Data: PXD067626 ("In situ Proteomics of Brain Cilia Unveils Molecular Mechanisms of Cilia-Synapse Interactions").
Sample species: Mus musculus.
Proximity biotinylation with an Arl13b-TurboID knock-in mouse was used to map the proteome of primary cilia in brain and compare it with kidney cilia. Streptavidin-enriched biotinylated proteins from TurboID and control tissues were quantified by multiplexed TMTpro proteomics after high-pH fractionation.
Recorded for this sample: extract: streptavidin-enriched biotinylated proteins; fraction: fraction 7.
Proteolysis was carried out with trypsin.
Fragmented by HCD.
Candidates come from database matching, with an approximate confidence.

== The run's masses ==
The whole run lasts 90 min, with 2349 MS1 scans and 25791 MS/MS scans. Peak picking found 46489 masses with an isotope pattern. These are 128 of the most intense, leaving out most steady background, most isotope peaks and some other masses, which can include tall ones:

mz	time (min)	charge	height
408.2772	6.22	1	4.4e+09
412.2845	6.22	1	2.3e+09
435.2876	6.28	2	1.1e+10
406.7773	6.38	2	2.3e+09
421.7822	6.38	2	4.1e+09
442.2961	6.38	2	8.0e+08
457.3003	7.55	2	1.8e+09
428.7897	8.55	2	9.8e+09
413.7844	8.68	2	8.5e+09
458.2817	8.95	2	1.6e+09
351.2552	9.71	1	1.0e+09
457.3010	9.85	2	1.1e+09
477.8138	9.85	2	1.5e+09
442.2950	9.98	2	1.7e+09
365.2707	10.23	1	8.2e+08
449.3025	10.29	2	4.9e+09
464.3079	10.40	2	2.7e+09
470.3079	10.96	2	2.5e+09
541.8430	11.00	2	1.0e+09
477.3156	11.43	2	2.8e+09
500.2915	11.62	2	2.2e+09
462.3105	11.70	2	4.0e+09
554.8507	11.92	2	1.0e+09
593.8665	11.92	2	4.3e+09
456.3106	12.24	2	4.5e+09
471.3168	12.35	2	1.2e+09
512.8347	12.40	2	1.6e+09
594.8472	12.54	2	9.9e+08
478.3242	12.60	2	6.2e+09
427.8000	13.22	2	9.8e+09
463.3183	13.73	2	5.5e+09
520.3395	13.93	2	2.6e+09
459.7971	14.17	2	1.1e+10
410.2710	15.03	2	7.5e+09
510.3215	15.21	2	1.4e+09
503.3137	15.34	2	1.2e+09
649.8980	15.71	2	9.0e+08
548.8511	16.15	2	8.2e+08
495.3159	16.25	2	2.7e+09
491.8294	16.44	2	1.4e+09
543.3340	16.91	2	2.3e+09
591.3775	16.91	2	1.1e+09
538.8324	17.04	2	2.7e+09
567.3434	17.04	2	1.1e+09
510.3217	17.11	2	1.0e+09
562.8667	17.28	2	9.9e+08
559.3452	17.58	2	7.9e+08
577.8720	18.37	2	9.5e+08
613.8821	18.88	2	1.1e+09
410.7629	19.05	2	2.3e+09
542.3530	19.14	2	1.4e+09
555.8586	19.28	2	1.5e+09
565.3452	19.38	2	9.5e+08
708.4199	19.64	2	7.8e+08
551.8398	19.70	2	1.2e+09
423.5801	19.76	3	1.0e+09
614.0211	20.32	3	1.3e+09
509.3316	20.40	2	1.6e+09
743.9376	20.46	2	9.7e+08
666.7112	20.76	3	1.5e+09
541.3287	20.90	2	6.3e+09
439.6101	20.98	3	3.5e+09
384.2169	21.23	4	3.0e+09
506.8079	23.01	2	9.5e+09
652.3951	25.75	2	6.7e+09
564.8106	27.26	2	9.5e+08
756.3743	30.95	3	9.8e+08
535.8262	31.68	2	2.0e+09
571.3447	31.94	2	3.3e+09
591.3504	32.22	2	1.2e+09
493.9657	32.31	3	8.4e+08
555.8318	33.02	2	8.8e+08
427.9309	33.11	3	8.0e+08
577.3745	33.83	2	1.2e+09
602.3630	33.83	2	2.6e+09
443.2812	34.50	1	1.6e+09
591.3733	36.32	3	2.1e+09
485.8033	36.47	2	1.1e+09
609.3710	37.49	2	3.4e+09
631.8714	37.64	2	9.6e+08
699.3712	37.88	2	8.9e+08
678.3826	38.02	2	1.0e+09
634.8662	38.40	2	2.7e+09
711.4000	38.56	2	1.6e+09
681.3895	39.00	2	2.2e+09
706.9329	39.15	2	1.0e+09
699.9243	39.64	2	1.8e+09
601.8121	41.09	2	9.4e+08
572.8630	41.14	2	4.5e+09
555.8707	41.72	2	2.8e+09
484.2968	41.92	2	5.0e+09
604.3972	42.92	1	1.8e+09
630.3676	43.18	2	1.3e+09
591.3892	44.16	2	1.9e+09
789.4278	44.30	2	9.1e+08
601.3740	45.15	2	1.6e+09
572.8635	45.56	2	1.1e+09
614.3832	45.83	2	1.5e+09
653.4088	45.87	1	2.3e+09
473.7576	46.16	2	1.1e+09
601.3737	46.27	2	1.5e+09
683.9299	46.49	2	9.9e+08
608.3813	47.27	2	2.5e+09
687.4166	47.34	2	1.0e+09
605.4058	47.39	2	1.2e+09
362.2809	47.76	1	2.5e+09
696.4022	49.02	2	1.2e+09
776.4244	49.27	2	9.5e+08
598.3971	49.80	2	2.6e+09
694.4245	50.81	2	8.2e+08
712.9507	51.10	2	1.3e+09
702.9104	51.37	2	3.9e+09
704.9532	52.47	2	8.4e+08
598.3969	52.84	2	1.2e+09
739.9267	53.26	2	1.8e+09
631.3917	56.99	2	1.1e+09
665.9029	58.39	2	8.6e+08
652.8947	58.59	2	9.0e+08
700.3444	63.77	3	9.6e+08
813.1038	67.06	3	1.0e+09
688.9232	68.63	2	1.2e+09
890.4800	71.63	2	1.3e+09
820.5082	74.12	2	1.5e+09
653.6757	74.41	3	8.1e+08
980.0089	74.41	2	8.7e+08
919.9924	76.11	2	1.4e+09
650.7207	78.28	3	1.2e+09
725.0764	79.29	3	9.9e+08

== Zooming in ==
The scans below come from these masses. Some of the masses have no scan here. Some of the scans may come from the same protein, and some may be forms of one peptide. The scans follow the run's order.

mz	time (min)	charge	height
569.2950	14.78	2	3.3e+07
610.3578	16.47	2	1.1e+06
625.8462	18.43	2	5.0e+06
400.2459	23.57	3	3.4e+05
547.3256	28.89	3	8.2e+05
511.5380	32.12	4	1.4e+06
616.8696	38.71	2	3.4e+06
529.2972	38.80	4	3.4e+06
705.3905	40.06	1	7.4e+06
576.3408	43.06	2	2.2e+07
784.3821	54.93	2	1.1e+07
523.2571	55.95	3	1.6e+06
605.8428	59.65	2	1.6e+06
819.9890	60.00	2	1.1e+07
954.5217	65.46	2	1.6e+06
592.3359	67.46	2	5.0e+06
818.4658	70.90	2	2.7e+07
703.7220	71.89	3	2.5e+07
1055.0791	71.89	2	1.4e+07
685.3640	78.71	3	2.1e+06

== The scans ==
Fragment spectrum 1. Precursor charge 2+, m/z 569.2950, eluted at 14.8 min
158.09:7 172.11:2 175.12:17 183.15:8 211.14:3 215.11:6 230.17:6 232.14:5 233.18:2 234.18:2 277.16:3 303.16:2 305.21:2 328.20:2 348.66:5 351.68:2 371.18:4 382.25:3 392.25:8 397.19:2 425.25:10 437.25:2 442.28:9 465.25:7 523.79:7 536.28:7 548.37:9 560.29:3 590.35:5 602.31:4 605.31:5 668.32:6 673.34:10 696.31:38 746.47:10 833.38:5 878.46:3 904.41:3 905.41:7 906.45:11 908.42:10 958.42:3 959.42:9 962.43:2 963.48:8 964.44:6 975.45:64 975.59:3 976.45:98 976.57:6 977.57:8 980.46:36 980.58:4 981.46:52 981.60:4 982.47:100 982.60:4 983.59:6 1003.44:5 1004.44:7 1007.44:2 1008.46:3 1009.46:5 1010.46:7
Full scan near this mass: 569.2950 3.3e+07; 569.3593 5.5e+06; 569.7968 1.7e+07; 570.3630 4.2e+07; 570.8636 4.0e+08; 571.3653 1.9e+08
ID: [+304.2071]-C[+57.0215]AC[+57.0215]PLGR [0.99]
Fragment assignments:
158.09 → y1-NH3
175.12 → y1
215.11 → y2-NH3
232.14 → y2
305.21 → cleaved tag
328.20 → y3-NH3
371.18 → internal-C[+57.0215]PL
425.25 → y4-NH3
437.25 → a1
442.28 → y4
465.25 → b1
536.28 → b2
560.29 → p-H2O++
602.31 → y5
668.32 → a3
673.34 → y6
696.31 → b3
878.46 → a5
906.45 → b5
963.48 → b6

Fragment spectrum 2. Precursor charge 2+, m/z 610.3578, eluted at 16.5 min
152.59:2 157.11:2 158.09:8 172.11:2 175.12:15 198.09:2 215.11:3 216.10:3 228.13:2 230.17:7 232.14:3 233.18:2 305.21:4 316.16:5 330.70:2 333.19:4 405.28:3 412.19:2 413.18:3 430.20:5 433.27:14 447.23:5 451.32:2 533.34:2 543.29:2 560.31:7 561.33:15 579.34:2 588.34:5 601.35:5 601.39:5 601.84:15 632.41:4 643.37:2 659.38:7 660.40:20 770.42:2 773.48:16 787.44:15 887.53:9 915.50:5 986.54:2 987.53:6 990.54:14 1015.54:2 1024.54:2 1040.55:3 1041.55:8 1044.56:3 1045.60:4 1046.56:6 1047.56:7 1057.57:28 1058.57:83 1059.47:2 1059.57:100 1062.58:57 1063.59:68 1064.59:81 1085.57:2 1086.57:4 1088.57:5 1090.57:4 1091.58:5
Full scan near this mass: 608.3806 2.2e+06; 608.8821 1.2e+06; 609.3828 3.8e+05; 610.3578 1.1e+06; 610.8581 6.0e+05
ID: [+304.2071]-QQVLNTGR [0.99]
Fragment assignments:
157.11 → y1-H2O
158.09 → y1-NH3
175.12 → y1
215.11 → y2-NH3
232.14 → y2
305.21 → cleaved tag
316.16 → y3-NH3
333.19 → y3
405.28 → a1
430.20 → y4-NH3
433.27 → b1
447.23 → y4
533.34 → a2
543.29 → y5-NH3
560.31 → y5
561.33 → b2
601.35 → p-H2O++
601.84 → p-NH3++
632.41 → a3
643.37 → b3-NH3
659.38 → y6
660.40 → b3
770.42 → y7-NH3
773.48 → b4
787.44 → y7
887.53 → b5
1045.60 → b7

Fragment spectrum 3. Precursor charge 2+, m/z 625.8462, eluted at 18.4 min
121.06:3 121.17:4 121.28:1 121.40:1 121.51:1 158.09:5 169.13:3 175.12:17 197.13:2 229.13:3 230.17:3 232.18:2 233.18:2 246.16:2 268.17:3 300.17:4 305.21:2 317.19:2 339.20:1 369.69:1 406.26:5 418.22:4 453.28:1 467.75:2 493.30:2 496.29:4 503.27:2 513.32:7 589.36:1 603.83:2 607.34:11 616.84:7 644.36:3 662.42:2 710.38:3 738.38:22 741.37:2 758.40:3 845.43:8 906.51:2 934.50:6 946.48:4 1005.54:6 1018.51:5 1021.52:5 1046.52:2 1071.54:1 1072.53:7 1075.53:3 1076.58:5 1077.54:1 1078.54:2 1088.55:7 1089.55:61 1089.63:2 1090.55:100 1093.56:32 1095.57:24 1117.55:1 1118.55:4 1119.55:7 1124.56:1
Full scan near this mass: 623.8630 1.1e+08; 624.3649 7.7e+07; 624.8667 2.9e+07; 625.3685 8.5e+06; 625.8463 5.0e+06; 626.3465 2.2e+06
ID: [+304.2071]-TSNMPVAAR [0.99]
Fragment assignments:
158.09 → y1-NH3
175.12 → y1
229.13 → y2-NH3
246.16 → y2
268.17 → internal-PVA
300.17 → y3-NH3
305.21 → cleaved tag
317.19 → y3
339.20 → internal-PVAA
406.26 → b1
493.30 → b2
496.29 → y5-NH3
513.32 → y5
607.34 → b3
616.84 → p-H2O++
644.36 → y6
710.38 → a4
738.38 → b4
741.37 → y7-NH3
758.40 → y7
845.43 → y8
906.51 → a6
934.50 → b6
1005.54 → b7
1076.58 → b8

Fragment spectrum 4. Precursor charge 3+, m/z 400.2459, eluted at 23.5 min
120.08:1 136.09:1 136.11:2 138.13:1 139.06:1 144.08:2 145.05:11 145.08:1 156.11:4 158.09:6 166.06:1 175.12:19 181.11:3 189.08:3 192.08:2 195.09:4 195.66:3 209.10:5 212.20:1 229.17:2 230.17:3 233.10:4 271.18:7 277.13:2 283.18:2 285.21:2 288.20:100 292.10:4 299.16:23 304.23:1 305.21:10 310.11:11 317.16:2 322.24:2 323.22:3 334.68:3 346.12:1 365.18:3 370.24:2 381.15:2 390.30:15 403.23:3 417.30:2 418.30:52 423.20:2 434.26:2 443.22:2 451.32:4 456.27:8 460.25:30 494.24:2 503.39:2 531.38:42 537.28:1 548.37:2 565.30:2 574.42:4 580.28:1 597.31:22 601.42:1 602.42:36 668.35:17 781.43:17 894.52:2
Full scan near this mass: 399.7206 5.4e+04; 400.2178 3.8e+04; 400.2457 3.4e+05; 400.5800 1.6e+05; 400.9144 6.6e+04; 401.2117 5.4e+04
ID: [+304.2071]-ILAHGDLR [0.99]
Fragment assignments:
158.09 → y1-NH3
175.12 → y1
181.11 → internal-AH-CO
195.09 → internal-HG
209.10 → internal-AH
271.18 → y2-NH3
288.20 → y2
299.16 → y5++
305.21 → cleaved tag
310.11 → internal-HGD
334.68 → y6++
370.24 → b4++
381.15 → internal-AHGD
390.30 → a1
403.23 → y3
418.30 → b1
423.20 → internal-HGDL
443.22 → y4-NH3
456.27 → b6++
460.25 → y4
503.39 → a2
531.38 → b2
574.42 → a3
580.28 → y5-NH3
597.31 → y5
602.42 → b3
668.35 → y6
781.43 → y7

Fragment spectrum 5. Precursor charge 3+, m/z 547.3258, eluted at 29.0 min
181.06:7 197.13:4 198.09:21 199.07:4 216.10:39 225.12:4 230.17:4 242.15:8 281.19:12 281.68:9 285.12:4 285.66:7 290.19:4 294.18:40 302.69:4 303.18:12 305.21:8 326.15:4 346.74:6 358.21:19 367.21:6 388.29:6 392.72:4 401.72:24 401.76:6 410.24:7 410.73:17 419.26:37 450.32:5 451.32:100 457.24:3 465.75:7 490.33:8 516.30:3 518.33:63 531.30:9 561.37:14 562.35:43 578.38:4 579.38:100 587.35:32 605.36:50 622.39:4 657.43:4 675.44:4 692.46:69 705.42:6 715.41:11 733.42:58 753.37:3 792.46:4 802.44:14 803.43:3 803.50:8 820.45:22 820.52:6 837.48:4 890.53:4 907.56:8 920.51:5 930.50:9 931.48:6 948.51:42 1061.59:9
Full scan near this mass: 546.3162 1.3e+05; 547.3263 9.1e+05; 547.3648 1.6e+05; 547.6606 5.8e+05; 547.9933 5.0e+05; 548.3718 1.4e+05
ID: [+304.2071]-NVSQSQLQK[+304.2071] [0.99]
Fragment assignments:
198.09 → internal-SQ-H2O
216.10 → internal-SQ
242.15 → internal-QL
281.68 → y2-NH3++
290.19 → y2++
305.21 → cleaved tag
346.74 → y3++
419.26 → b1
451.32 → y1
457.24 → internal-QSQL
490.33 → a2
518.33 → b2
561.37 → y2-H2O
562.35 → y2-NH3
579.38 → y2
587.35 → b3-H2O
605.36 → b3
675.44 → y3-NH3
692.46 → y3
705.42 → a4
715.41 → b4-H2O
733.42 → b4
792.46 → a5
802.44 → b5-H2O
803.50 → y4-NH3
820.45 → b5
820.52 → y4
890.53 → y5-NH3
907.56 → y5
920.51 → a6
930.50 → b6-H2O
931.48 → b6-NH3
948.51 → b6
1061.59 → b7

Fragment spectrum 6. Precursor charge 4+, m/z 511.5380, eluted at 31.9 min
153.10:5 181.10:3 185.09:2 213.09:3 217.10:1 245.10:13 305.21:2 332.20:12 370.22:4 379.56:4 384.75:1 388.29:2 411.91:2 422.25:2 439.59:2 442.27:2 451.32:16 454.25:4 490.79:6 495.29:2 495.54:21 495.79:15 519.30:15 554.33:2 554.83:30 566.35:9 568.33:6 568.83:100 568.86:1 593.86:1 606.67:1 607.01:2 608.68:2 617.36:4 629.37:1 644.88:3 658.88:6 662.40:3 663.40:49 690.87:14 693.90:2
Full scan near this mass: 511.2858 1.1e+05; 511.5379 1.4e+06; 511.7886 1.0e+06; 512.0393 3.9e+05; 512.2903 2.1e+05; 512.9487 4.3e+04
ID: [+304.2071]-HLGRPDGVPM[+15.9949]PDK[+304.2071] [0.98]
Fragment assignments:
185.09 → internal-PD-CO
213.09 → internal-PD
217.10 → internal-PM[+15.9949]-CO
245.10 → internal-PM[+15.9949]
305.21 → cleaved tag
332.20 → y3++
379.56 → b8+++
384.75 → b4++
411.91 → b9+++
422.25 → y5-CH4SO++
442.27 → b1
451.32 → y1
454.25 → y5++
490.79 → b6++
495.54 → p-CH4SO++++
495.79 → p-CH4SO++++ isotope
519.30 → b7++
566.35 → y2
568.83 → b8++
617.36 → b9++
663.40 → y3
690.87 → b10++

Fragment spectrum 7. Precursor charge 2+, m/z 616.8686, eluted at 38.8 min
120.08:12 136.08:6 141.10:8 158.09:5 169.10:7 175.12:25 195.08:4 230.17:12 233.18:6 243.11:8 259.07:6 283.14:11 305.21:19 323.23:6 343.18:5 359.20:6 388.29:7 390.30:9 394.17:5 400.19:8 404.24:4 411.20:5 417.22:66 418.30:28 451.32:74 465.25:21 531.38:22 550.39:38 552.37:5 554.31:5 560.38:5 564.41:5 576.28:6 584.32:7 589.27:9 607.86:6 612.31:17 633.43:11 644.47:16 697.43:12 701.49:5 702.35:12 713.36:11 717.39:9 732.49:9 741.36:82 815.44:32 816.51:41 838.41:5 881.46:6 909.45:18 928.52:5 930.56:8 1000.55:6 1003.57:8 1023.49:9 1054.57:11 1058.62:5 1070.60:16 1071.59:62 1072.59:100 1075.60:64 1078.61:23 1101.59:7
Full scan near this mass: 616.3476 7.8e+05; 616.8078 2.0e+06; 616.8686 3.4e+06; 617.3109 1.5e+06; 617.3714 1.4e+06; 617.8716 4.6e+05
ID: [+304.2071]-ILLGDNQR [0.99]
Fragment assignments:
158.09 → y1-NH3
175.12 → y1
305.21 → cleaved tag
390.30 → a1
400.19 → y3-NH3
417.22 → y3
418.30 → b1
531.38 → b2
589.27 → y5
607.86 → p-H2O++
644.47 → b3
701.49 → b4
702.35 → y6
815.44 → y7
816.51 → b5
930.56 → b6
1058.62 → b7

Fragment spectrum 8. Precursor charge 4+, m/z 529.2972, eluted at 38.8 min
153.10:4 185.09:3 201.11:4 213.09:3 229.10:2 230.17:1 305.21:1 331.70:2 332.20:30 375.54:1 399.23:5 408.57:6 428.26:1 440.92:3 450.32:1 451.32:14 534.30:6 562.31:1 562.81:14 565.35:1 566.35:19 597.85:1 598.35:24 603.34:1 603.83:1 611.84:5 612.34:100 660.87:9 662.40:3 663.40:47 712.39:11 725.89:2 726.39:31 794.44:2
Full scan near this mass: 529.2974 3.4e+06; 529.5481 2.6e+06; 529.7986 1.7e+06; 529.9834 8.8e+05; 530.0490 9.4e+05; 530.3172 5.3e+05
Relative to scan 6, the neutral mass is about 71.04 Da heavier. Recurring here: scan 6's y1, y2, y3 and y3++. Moved by the same mass, divided by the ion's charge: scan 6's b10++ to 726.39 (b11++ here).
ID: [+304.2071]-SHLGRPDGVPMPDK[+304.2071] [0.99]
Fragment assignments:
185.09 → internal-PD-CO
201.11 → internal-PM-CO
213.09 → internal-PD
229.10 → internal-PM
305.21 → cleaved tag
332.20 → y3++
375.54 → b8+++
408.57 → b9+++
428.26 → b5++
440.92 → b10+++
451.32 → y1
534.30 → b7++
562.81 → b8++
566.35 → y2
603.34 → b9-H2O++
603.83 → b9-NH3++
612.34 → b9++
660.87 → b10++
663.40 → y3
726.39 → b11++
794.44 → y4

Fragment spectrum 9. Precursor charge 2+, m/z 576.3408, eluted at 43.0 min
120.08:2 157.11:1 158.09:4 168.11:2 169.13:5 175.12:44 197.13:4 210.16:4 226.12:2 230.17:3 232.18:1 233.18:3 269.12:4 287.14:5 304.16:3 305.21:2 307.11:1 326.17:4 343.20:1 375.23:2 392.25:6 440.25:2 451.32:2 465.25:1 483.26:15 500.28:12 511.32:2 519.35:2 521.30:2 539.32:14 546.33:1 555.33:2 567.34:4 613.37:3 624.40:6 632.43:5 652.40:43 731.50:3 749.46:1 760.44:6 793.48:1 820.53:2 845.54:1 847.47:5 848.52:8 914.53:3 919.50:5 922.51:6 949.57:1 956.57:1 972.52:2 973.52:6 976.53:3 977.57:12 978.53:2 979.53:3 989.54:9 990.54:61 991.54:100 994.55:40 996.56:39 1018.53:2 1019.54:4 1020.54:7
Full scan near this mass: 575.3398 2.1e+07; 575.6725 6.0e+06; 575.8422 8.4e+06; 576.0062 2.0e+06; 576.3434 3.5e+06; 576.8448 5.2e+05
ID: [+304.2071]-SFIPVER [0.99]
Fragment assignments:
120.08 → imm. F
157.11 → y1-H2O
158.09 → y1-NH3
175.12 → y1
287.14 → y2-NH3
304.16 → y2
305.21 → cleaved tag
326.17 → internal-PVE
392.25 → b1
483.26 → y4-NH3
500.28 → y4
511.32 → a2
521.30 → b2-H2O
539.32 → b2
567.34 → p-H2O++
613.37 → y5
624.40 → a3
652.40 → b3
749.46 → b4
760.44 → y6
820.53 → a5
848.52 → b5
949.57 → a6
977.57 → b6

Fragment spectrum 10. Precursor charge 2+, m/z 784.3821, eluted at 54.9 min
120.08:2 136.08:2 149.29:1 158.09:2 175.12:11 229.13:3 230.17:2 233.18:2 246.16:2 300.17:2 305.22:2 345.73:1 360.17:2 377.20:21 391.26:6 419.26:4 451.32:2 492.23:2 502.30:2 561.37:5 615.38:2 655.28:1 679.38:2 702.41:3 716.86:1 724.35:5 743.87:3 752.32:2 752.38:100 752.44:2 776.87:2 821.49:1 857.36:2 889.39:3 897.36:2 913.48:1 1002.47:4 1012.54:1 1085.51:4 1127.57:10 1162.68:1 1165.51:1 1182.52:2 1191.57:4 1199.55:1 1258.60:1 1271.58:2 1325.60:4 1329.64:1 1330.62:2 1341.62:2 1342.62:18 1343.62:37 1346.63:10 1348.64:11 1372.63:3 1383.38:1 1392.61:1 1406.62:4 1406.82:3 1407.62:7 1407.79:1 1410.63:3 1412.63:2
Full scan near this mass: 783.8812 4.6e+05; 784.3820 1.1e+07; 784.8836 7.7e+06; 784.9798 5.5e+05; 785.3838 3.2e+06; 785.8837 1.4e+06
ID: [+304.2071]-NM[+15.9949]ISFYDMAR [0.99]
Fragment assignments:
120.08 → imm. F
136.08 → imm. Y
158.09 → y1-NH3
175.12 → y1
229.13 → y2-NH3
246.16 → y2
305.22 → cleaved tag
360.17 → y3-NH3
377.20 → y3
391.26 → a1
419.26 → b1
492.23 → y4
502.30 → b2-CH4SO
615.38 → b3-CH4SO
655.28 → y5
679.38 → b3
702.41 → b4-CH4SO
752.38 → p-CH4SO++
889.39 → y7
913.48 → b5
1002.47 → y8
1012.54 → b6-CH4SO
1085.51 → y9-CH4SO
1127.57 → b7-CH4SO
1191.57 → b7
1258.60 → b8-CH4SO

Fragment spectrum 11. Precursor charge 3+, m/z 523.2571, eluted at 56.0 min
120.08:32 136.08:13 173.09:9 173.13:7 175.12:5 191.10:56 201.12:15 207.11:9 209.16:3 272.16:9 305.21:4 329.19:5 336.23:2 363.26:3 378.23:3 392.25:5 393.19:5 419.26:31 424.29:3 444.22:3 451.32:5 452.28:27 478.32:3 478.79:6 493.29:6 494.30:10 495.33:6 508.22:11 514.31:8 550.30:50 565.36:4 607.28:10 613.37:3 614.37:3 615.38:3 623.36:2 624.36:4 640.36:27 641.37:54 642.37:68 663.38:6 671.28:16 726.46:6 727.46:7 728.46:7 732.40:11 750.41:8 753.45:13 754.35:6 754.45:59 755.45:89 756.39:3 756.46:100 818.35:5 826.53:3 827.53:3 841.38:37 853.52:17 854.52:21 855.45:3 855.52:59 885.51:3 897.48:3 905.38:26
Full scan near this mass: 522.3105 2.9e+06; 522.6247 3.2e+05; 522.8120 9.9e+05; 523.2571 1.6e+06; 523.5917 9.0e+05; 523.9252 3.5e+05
ID: [+304.2071]-NMISFYDM[+15.9949]AR [0.99]
Fragment assignments:
120.08 → imm. F
136.08 → imm. Y
175.12 → y1
305.21 → cleaved tag
329.19 → y3-CH4SO
393.19 → y3
419.26 → b1
444.22 → y4-CH4SO
508.22 → y4
550.30 → b2
607.28 → y5-CH4SO
663.38 → b3
671.28 → y5
732.40 → b4-H2O
750.41 → b4
754.35 → y6-CH4SO
818.35 → y6
841.38 → y7-CH4SO
897.48 → b5
905.38 → y7

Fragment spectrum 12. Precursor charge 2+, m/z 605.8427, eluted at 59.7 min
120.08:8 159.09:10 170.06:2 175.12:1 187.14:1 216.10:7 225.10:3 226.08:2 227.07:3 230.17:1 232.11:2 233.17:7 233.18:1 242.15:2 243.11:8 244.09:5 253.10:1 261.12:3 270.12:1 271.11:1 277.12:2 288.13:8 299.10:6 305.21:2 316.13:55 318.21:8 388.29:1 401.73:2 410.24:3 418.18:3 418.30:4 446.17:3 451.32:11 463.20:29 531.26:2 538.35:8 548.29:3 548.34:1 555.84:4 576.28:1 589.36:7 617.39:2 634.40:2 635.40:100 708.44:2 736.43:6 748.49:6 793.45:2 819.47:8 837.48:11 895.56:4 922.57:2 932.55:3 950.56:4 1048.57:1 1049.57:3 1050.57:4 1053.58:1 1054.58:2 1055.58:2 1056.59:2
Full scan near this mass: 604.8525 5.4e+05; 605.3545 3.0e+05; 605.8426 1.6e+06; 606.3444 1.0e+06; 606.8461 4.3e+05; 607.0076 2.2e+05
ID: WEFIPSK[+304.2071] [0.99]
Fragment assignments:
120.08 → imm. F
159.09 → imm. W
277.12 → internal-EF
288.13 → a2
305.21 → cleaved tag
316.13 → b2
451.32 → y1
463.20 → b3
538.35 → y2
548.29 → a4
576.28 → b4
617.39 → y3-H2O
635.40 → y3
748.49 → y4
895.56 → y5

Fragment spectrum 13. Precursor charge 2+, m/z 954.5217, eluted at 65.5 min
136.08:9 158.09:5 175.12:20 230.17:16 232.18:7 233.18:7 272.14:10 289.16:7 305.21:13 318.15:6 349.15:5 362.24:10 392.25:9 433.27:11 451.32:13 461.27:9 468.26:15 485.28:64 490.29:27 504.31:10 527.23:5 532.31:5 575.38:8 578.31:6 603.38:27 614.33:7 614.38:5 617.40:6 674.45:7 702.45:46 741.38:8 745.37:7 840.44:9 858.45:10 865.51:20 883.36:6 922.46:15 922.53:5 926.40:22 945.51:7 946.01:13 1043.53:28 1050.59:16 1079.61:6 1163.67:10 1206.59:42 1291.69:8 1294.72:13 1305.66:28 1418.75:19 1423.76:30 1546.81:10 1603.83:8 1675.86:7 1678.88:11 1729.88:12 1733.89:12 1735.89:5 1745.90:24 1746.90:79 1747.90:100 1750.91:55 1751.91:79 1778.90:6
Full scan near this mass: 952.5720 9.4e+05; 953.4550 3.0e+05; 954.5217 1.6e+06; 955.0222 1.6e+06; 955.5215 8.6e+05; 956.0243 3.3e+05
ID: [+304.2071]-GQLVYGQLMEPVNR [0.99]
Fragment assignments:
136.08 → imm. Y
158.09 → y1-NH3
175.12 → y1
272.14 → y2-NH3
289.16 → y2
305.21 → cleaved tag
349.15 → internal-YGQ
362.24 → b1
468.26 → y4-NH3
485.28 → y4
490.29 → b2
575.38 → a3
603.38 → b3
614.33 → y5
674.45 → a4
702.45 → b4
745.37 → y6
840.44 → y7-H2O
858.45 → y7
865.51 → b5
922.53 → b6
945.51 → p-H2O++
946.01 → p-NH3++
1043.53 → y9
1050.59 → b7
1163.67 → b8
1206.59 → y10
1294.72 → b9
1305.66 → y11
1418.75 → y12
1423.76 → b10
1546.81 → y13

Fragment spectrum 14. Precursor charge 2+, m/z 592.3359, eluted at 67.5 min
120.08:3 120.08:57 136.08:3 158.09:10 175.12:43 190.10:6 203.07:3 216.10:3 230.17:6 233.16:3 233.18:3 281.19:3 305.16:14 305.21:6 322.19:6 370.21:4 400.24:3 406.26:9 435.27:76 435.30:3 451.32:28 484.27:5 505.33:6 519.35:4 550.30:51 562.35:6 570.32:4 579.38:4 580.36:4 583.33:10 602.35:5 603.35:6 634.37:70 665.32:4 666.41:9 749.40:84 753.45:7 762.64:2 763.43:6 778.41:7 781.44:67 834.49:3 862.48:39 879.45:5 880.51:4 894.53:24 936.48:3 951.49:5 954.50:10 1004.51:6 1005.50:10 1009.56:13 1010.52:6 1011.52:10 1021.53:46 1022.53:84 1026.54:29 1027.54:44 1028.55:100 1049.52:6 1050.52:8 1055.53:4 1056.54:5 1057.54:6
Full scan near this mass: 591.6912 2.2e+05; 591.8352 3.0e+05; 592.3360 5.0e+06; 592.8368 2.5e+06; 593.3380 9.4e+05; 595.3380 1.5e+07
ID: [+304.2071]-TLDDLFR [0.99]
Fragment assignments:
120.08 → imm. F
158.09 → y1-NH3
175.12 → y1
305.16 → y2-NH3
305.21 → cleaved tag
322.19 → y2
406.26 → b1
435.27 → y3
519.35 → b2
550.30 → y4
583.33 → p-H2O++
634.37 → b3
665.32 → y5
749.40 → b4
778.41 → y6
834.49 → a5
862.48 → b5
1009.56 → b6

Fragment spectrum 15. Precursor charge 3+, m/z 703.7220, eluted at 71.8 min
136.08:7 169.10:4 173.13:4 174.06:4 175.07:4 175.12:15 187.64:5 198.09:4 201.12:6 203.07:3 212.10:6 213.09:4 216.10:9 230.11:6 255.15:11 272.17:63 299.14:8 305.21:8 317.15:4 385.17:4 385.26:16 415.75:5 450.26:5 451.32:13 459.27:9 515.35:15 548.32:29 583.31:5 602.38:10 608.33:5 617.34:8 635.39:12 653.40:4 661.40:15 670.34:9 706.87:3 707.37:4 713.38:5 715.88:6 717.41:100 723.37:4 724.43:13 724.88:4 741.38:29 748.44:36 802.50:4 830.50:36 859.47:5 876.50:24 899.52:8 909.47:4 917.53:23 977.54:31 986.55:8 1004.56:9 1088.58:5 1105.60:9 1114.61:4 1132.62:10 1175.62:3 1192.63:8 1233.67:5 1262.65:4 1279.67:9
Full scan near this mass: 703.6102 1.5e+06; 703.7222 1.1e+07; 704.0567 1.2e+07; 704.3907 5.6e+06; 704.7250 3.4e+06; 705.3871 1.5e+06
ID: [+304.2071]-PLSDISSQTQSIYIPR [0.99]
Fragment assignments:
136.08 → imm. Y
173.13 → internal-LS-CO
175.07 → internal-SS
175.12 → y1
198.09 → internal-SQ-H2O
201.12 → internal-LS
203.07 → internal-SD
212.10 → internal-QT-H2O
216.10 → internal-SQ
230.11 → internal-QT
255.15 → y2-NH3
272.17 → y2
299.14 → internal-SQT-H2O
305.21 → cleaved tag
317.15 → internal-SQT
385.26 → y3
515.35 → b2
548.32 → y4
602.38 → b3
661.40 → y5
717.41 → b4
748.44 → y6
802.50 → a5
830.50 → b5
859.47 → y7-NH3
876.50 → y7
899.52 → b6-H2O
917.53 → b6
977.54 → y8
986.55 → b7-H2O
1004.56 → b7
1088.58 → y9-NH3
1105.60 → y9
1114.61 → b8-H2O
1132.62 → b8
1175.62 → y10-NH3
1192.63 → y10
1233.67 → b9
1279.67 → y11

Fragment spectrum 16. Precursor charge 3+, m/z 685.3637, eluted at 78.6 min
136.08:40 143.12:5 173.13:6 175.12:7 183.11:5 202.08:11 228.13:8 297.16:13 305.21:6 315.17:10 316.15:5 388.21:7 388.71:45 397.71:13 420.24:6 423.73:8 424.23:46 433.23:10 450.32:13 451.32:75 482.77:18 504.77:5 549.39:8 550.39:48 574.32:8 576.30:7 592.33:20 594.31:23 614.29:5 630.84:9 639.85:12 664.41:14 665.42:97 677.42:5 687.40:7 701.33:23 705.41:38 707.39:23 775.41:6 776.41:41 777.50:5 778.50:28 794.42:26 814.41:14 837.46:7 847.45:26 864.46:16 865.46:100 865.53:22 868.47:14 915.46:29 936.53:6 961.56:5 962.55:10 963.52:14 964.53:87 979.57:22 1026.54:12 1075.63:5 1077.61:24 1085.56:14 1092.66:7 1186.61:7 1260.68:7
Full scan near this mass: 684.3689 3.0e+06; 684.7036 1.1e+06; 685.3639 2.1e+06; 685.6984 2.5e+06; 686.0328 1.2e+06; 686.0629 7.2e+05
ID: [+304.2071]-EASIYTGITLSEYFR [0.99]
Fragment assignments:
136.08 → imm. Y
175.12 → y1
305.21 → cleaved tag
574.32 → b3-H2O
592.33 → b3
614.29 → y4
677.42 → a4
687.40 → b4-H2O
701.33 → y5
705.41 → b4
814.41 → y6
868.47 → b5
915.46 → y7
1026.54 → b7
1085.56 → y9
1186.61 → y10

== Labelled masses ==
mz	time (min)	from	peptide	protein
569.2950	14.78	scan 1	[+304.2071]-C[+57.0215]AC[+57.0215]PLGR	Agrn
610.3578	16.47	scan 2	[+304.2071]-QQVLNTGR	Tenm4
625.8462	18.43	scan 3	[+304.2071]-TSNMPVAAR	Atp6v1a
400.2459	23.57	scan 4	[+304.2071]-ILAHGDLR	Vps35l
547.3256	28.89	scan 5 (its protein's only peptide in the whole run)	[+304.2071]-NVSQSQLQK[+304.2071]	Mtpap (rests on one peptide)
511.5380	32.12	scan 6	[+304.2071]-HLGRPDGVPM[+15.9949]PDK[+304.2071]	Pgk1
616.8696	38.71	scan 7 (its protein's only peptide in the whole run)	[+304.2071]-ILLGDNQR	Spata2l (rests on one peptide)
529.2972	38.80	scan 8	[+304.2071]-SHLGRPDGVPMPDK[+304.2071]	Pgk1
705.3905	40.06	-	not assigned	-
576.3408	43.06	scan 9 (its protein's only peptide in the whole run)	[+304.2071]-SFIPVER	Acot1 (or a close relative) (rests on one peptide)
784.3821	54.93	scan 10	[+304.2071]-NM[+15.9949]ISFYDMAR	Atp6v1a
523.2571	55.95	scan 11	[+304.2071]-NMISFYDM[+15.9949]AR	Atp6v1a
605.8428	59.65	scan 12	WEFIPSK[+304.2071]	Atp6v1a
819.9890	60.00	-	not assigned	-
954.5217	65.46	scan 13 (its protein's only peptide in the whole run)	[+304.2071]-GQLVYGQLMEPVNR	Fam171b (rests on one peptide)
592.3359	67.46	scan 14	[+304.2071]-TLDDLFR	Agrn
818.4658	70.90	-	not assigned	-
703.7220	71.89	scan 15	[+304.2071]-PLSDISSQTQSIYIPR	Atp6v1a
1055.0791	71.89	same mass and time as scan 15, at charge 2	[+304.2071]-PLSDISSQTQSIYIPR	Atp6v1a
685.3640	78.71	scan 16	[+304.2071]-EASIYTGITLSEYFR	Atp6v1a

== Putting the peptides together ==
- Scans 1 and 14: 2 peptides of Agrin (Agrn, A2ASQ1). These scans cover residues 1056-1062 and 1495-1501 of its 1950 residues.
- Scans 3, 10, 11, 12, 15 and 16: 5 peptides of V-type proton ATPase catalytic subunit A (Atp6v1a, P50516). These scans cover residues 105-120, 133-139, 315-338 and 543-552 of its 617 residues.
- Scans 6 and 8: 2 peptides of Phosphoglycerate kinase 1 (Pgk1, P09411). These scans cover residues 62-75 of its 417 residues.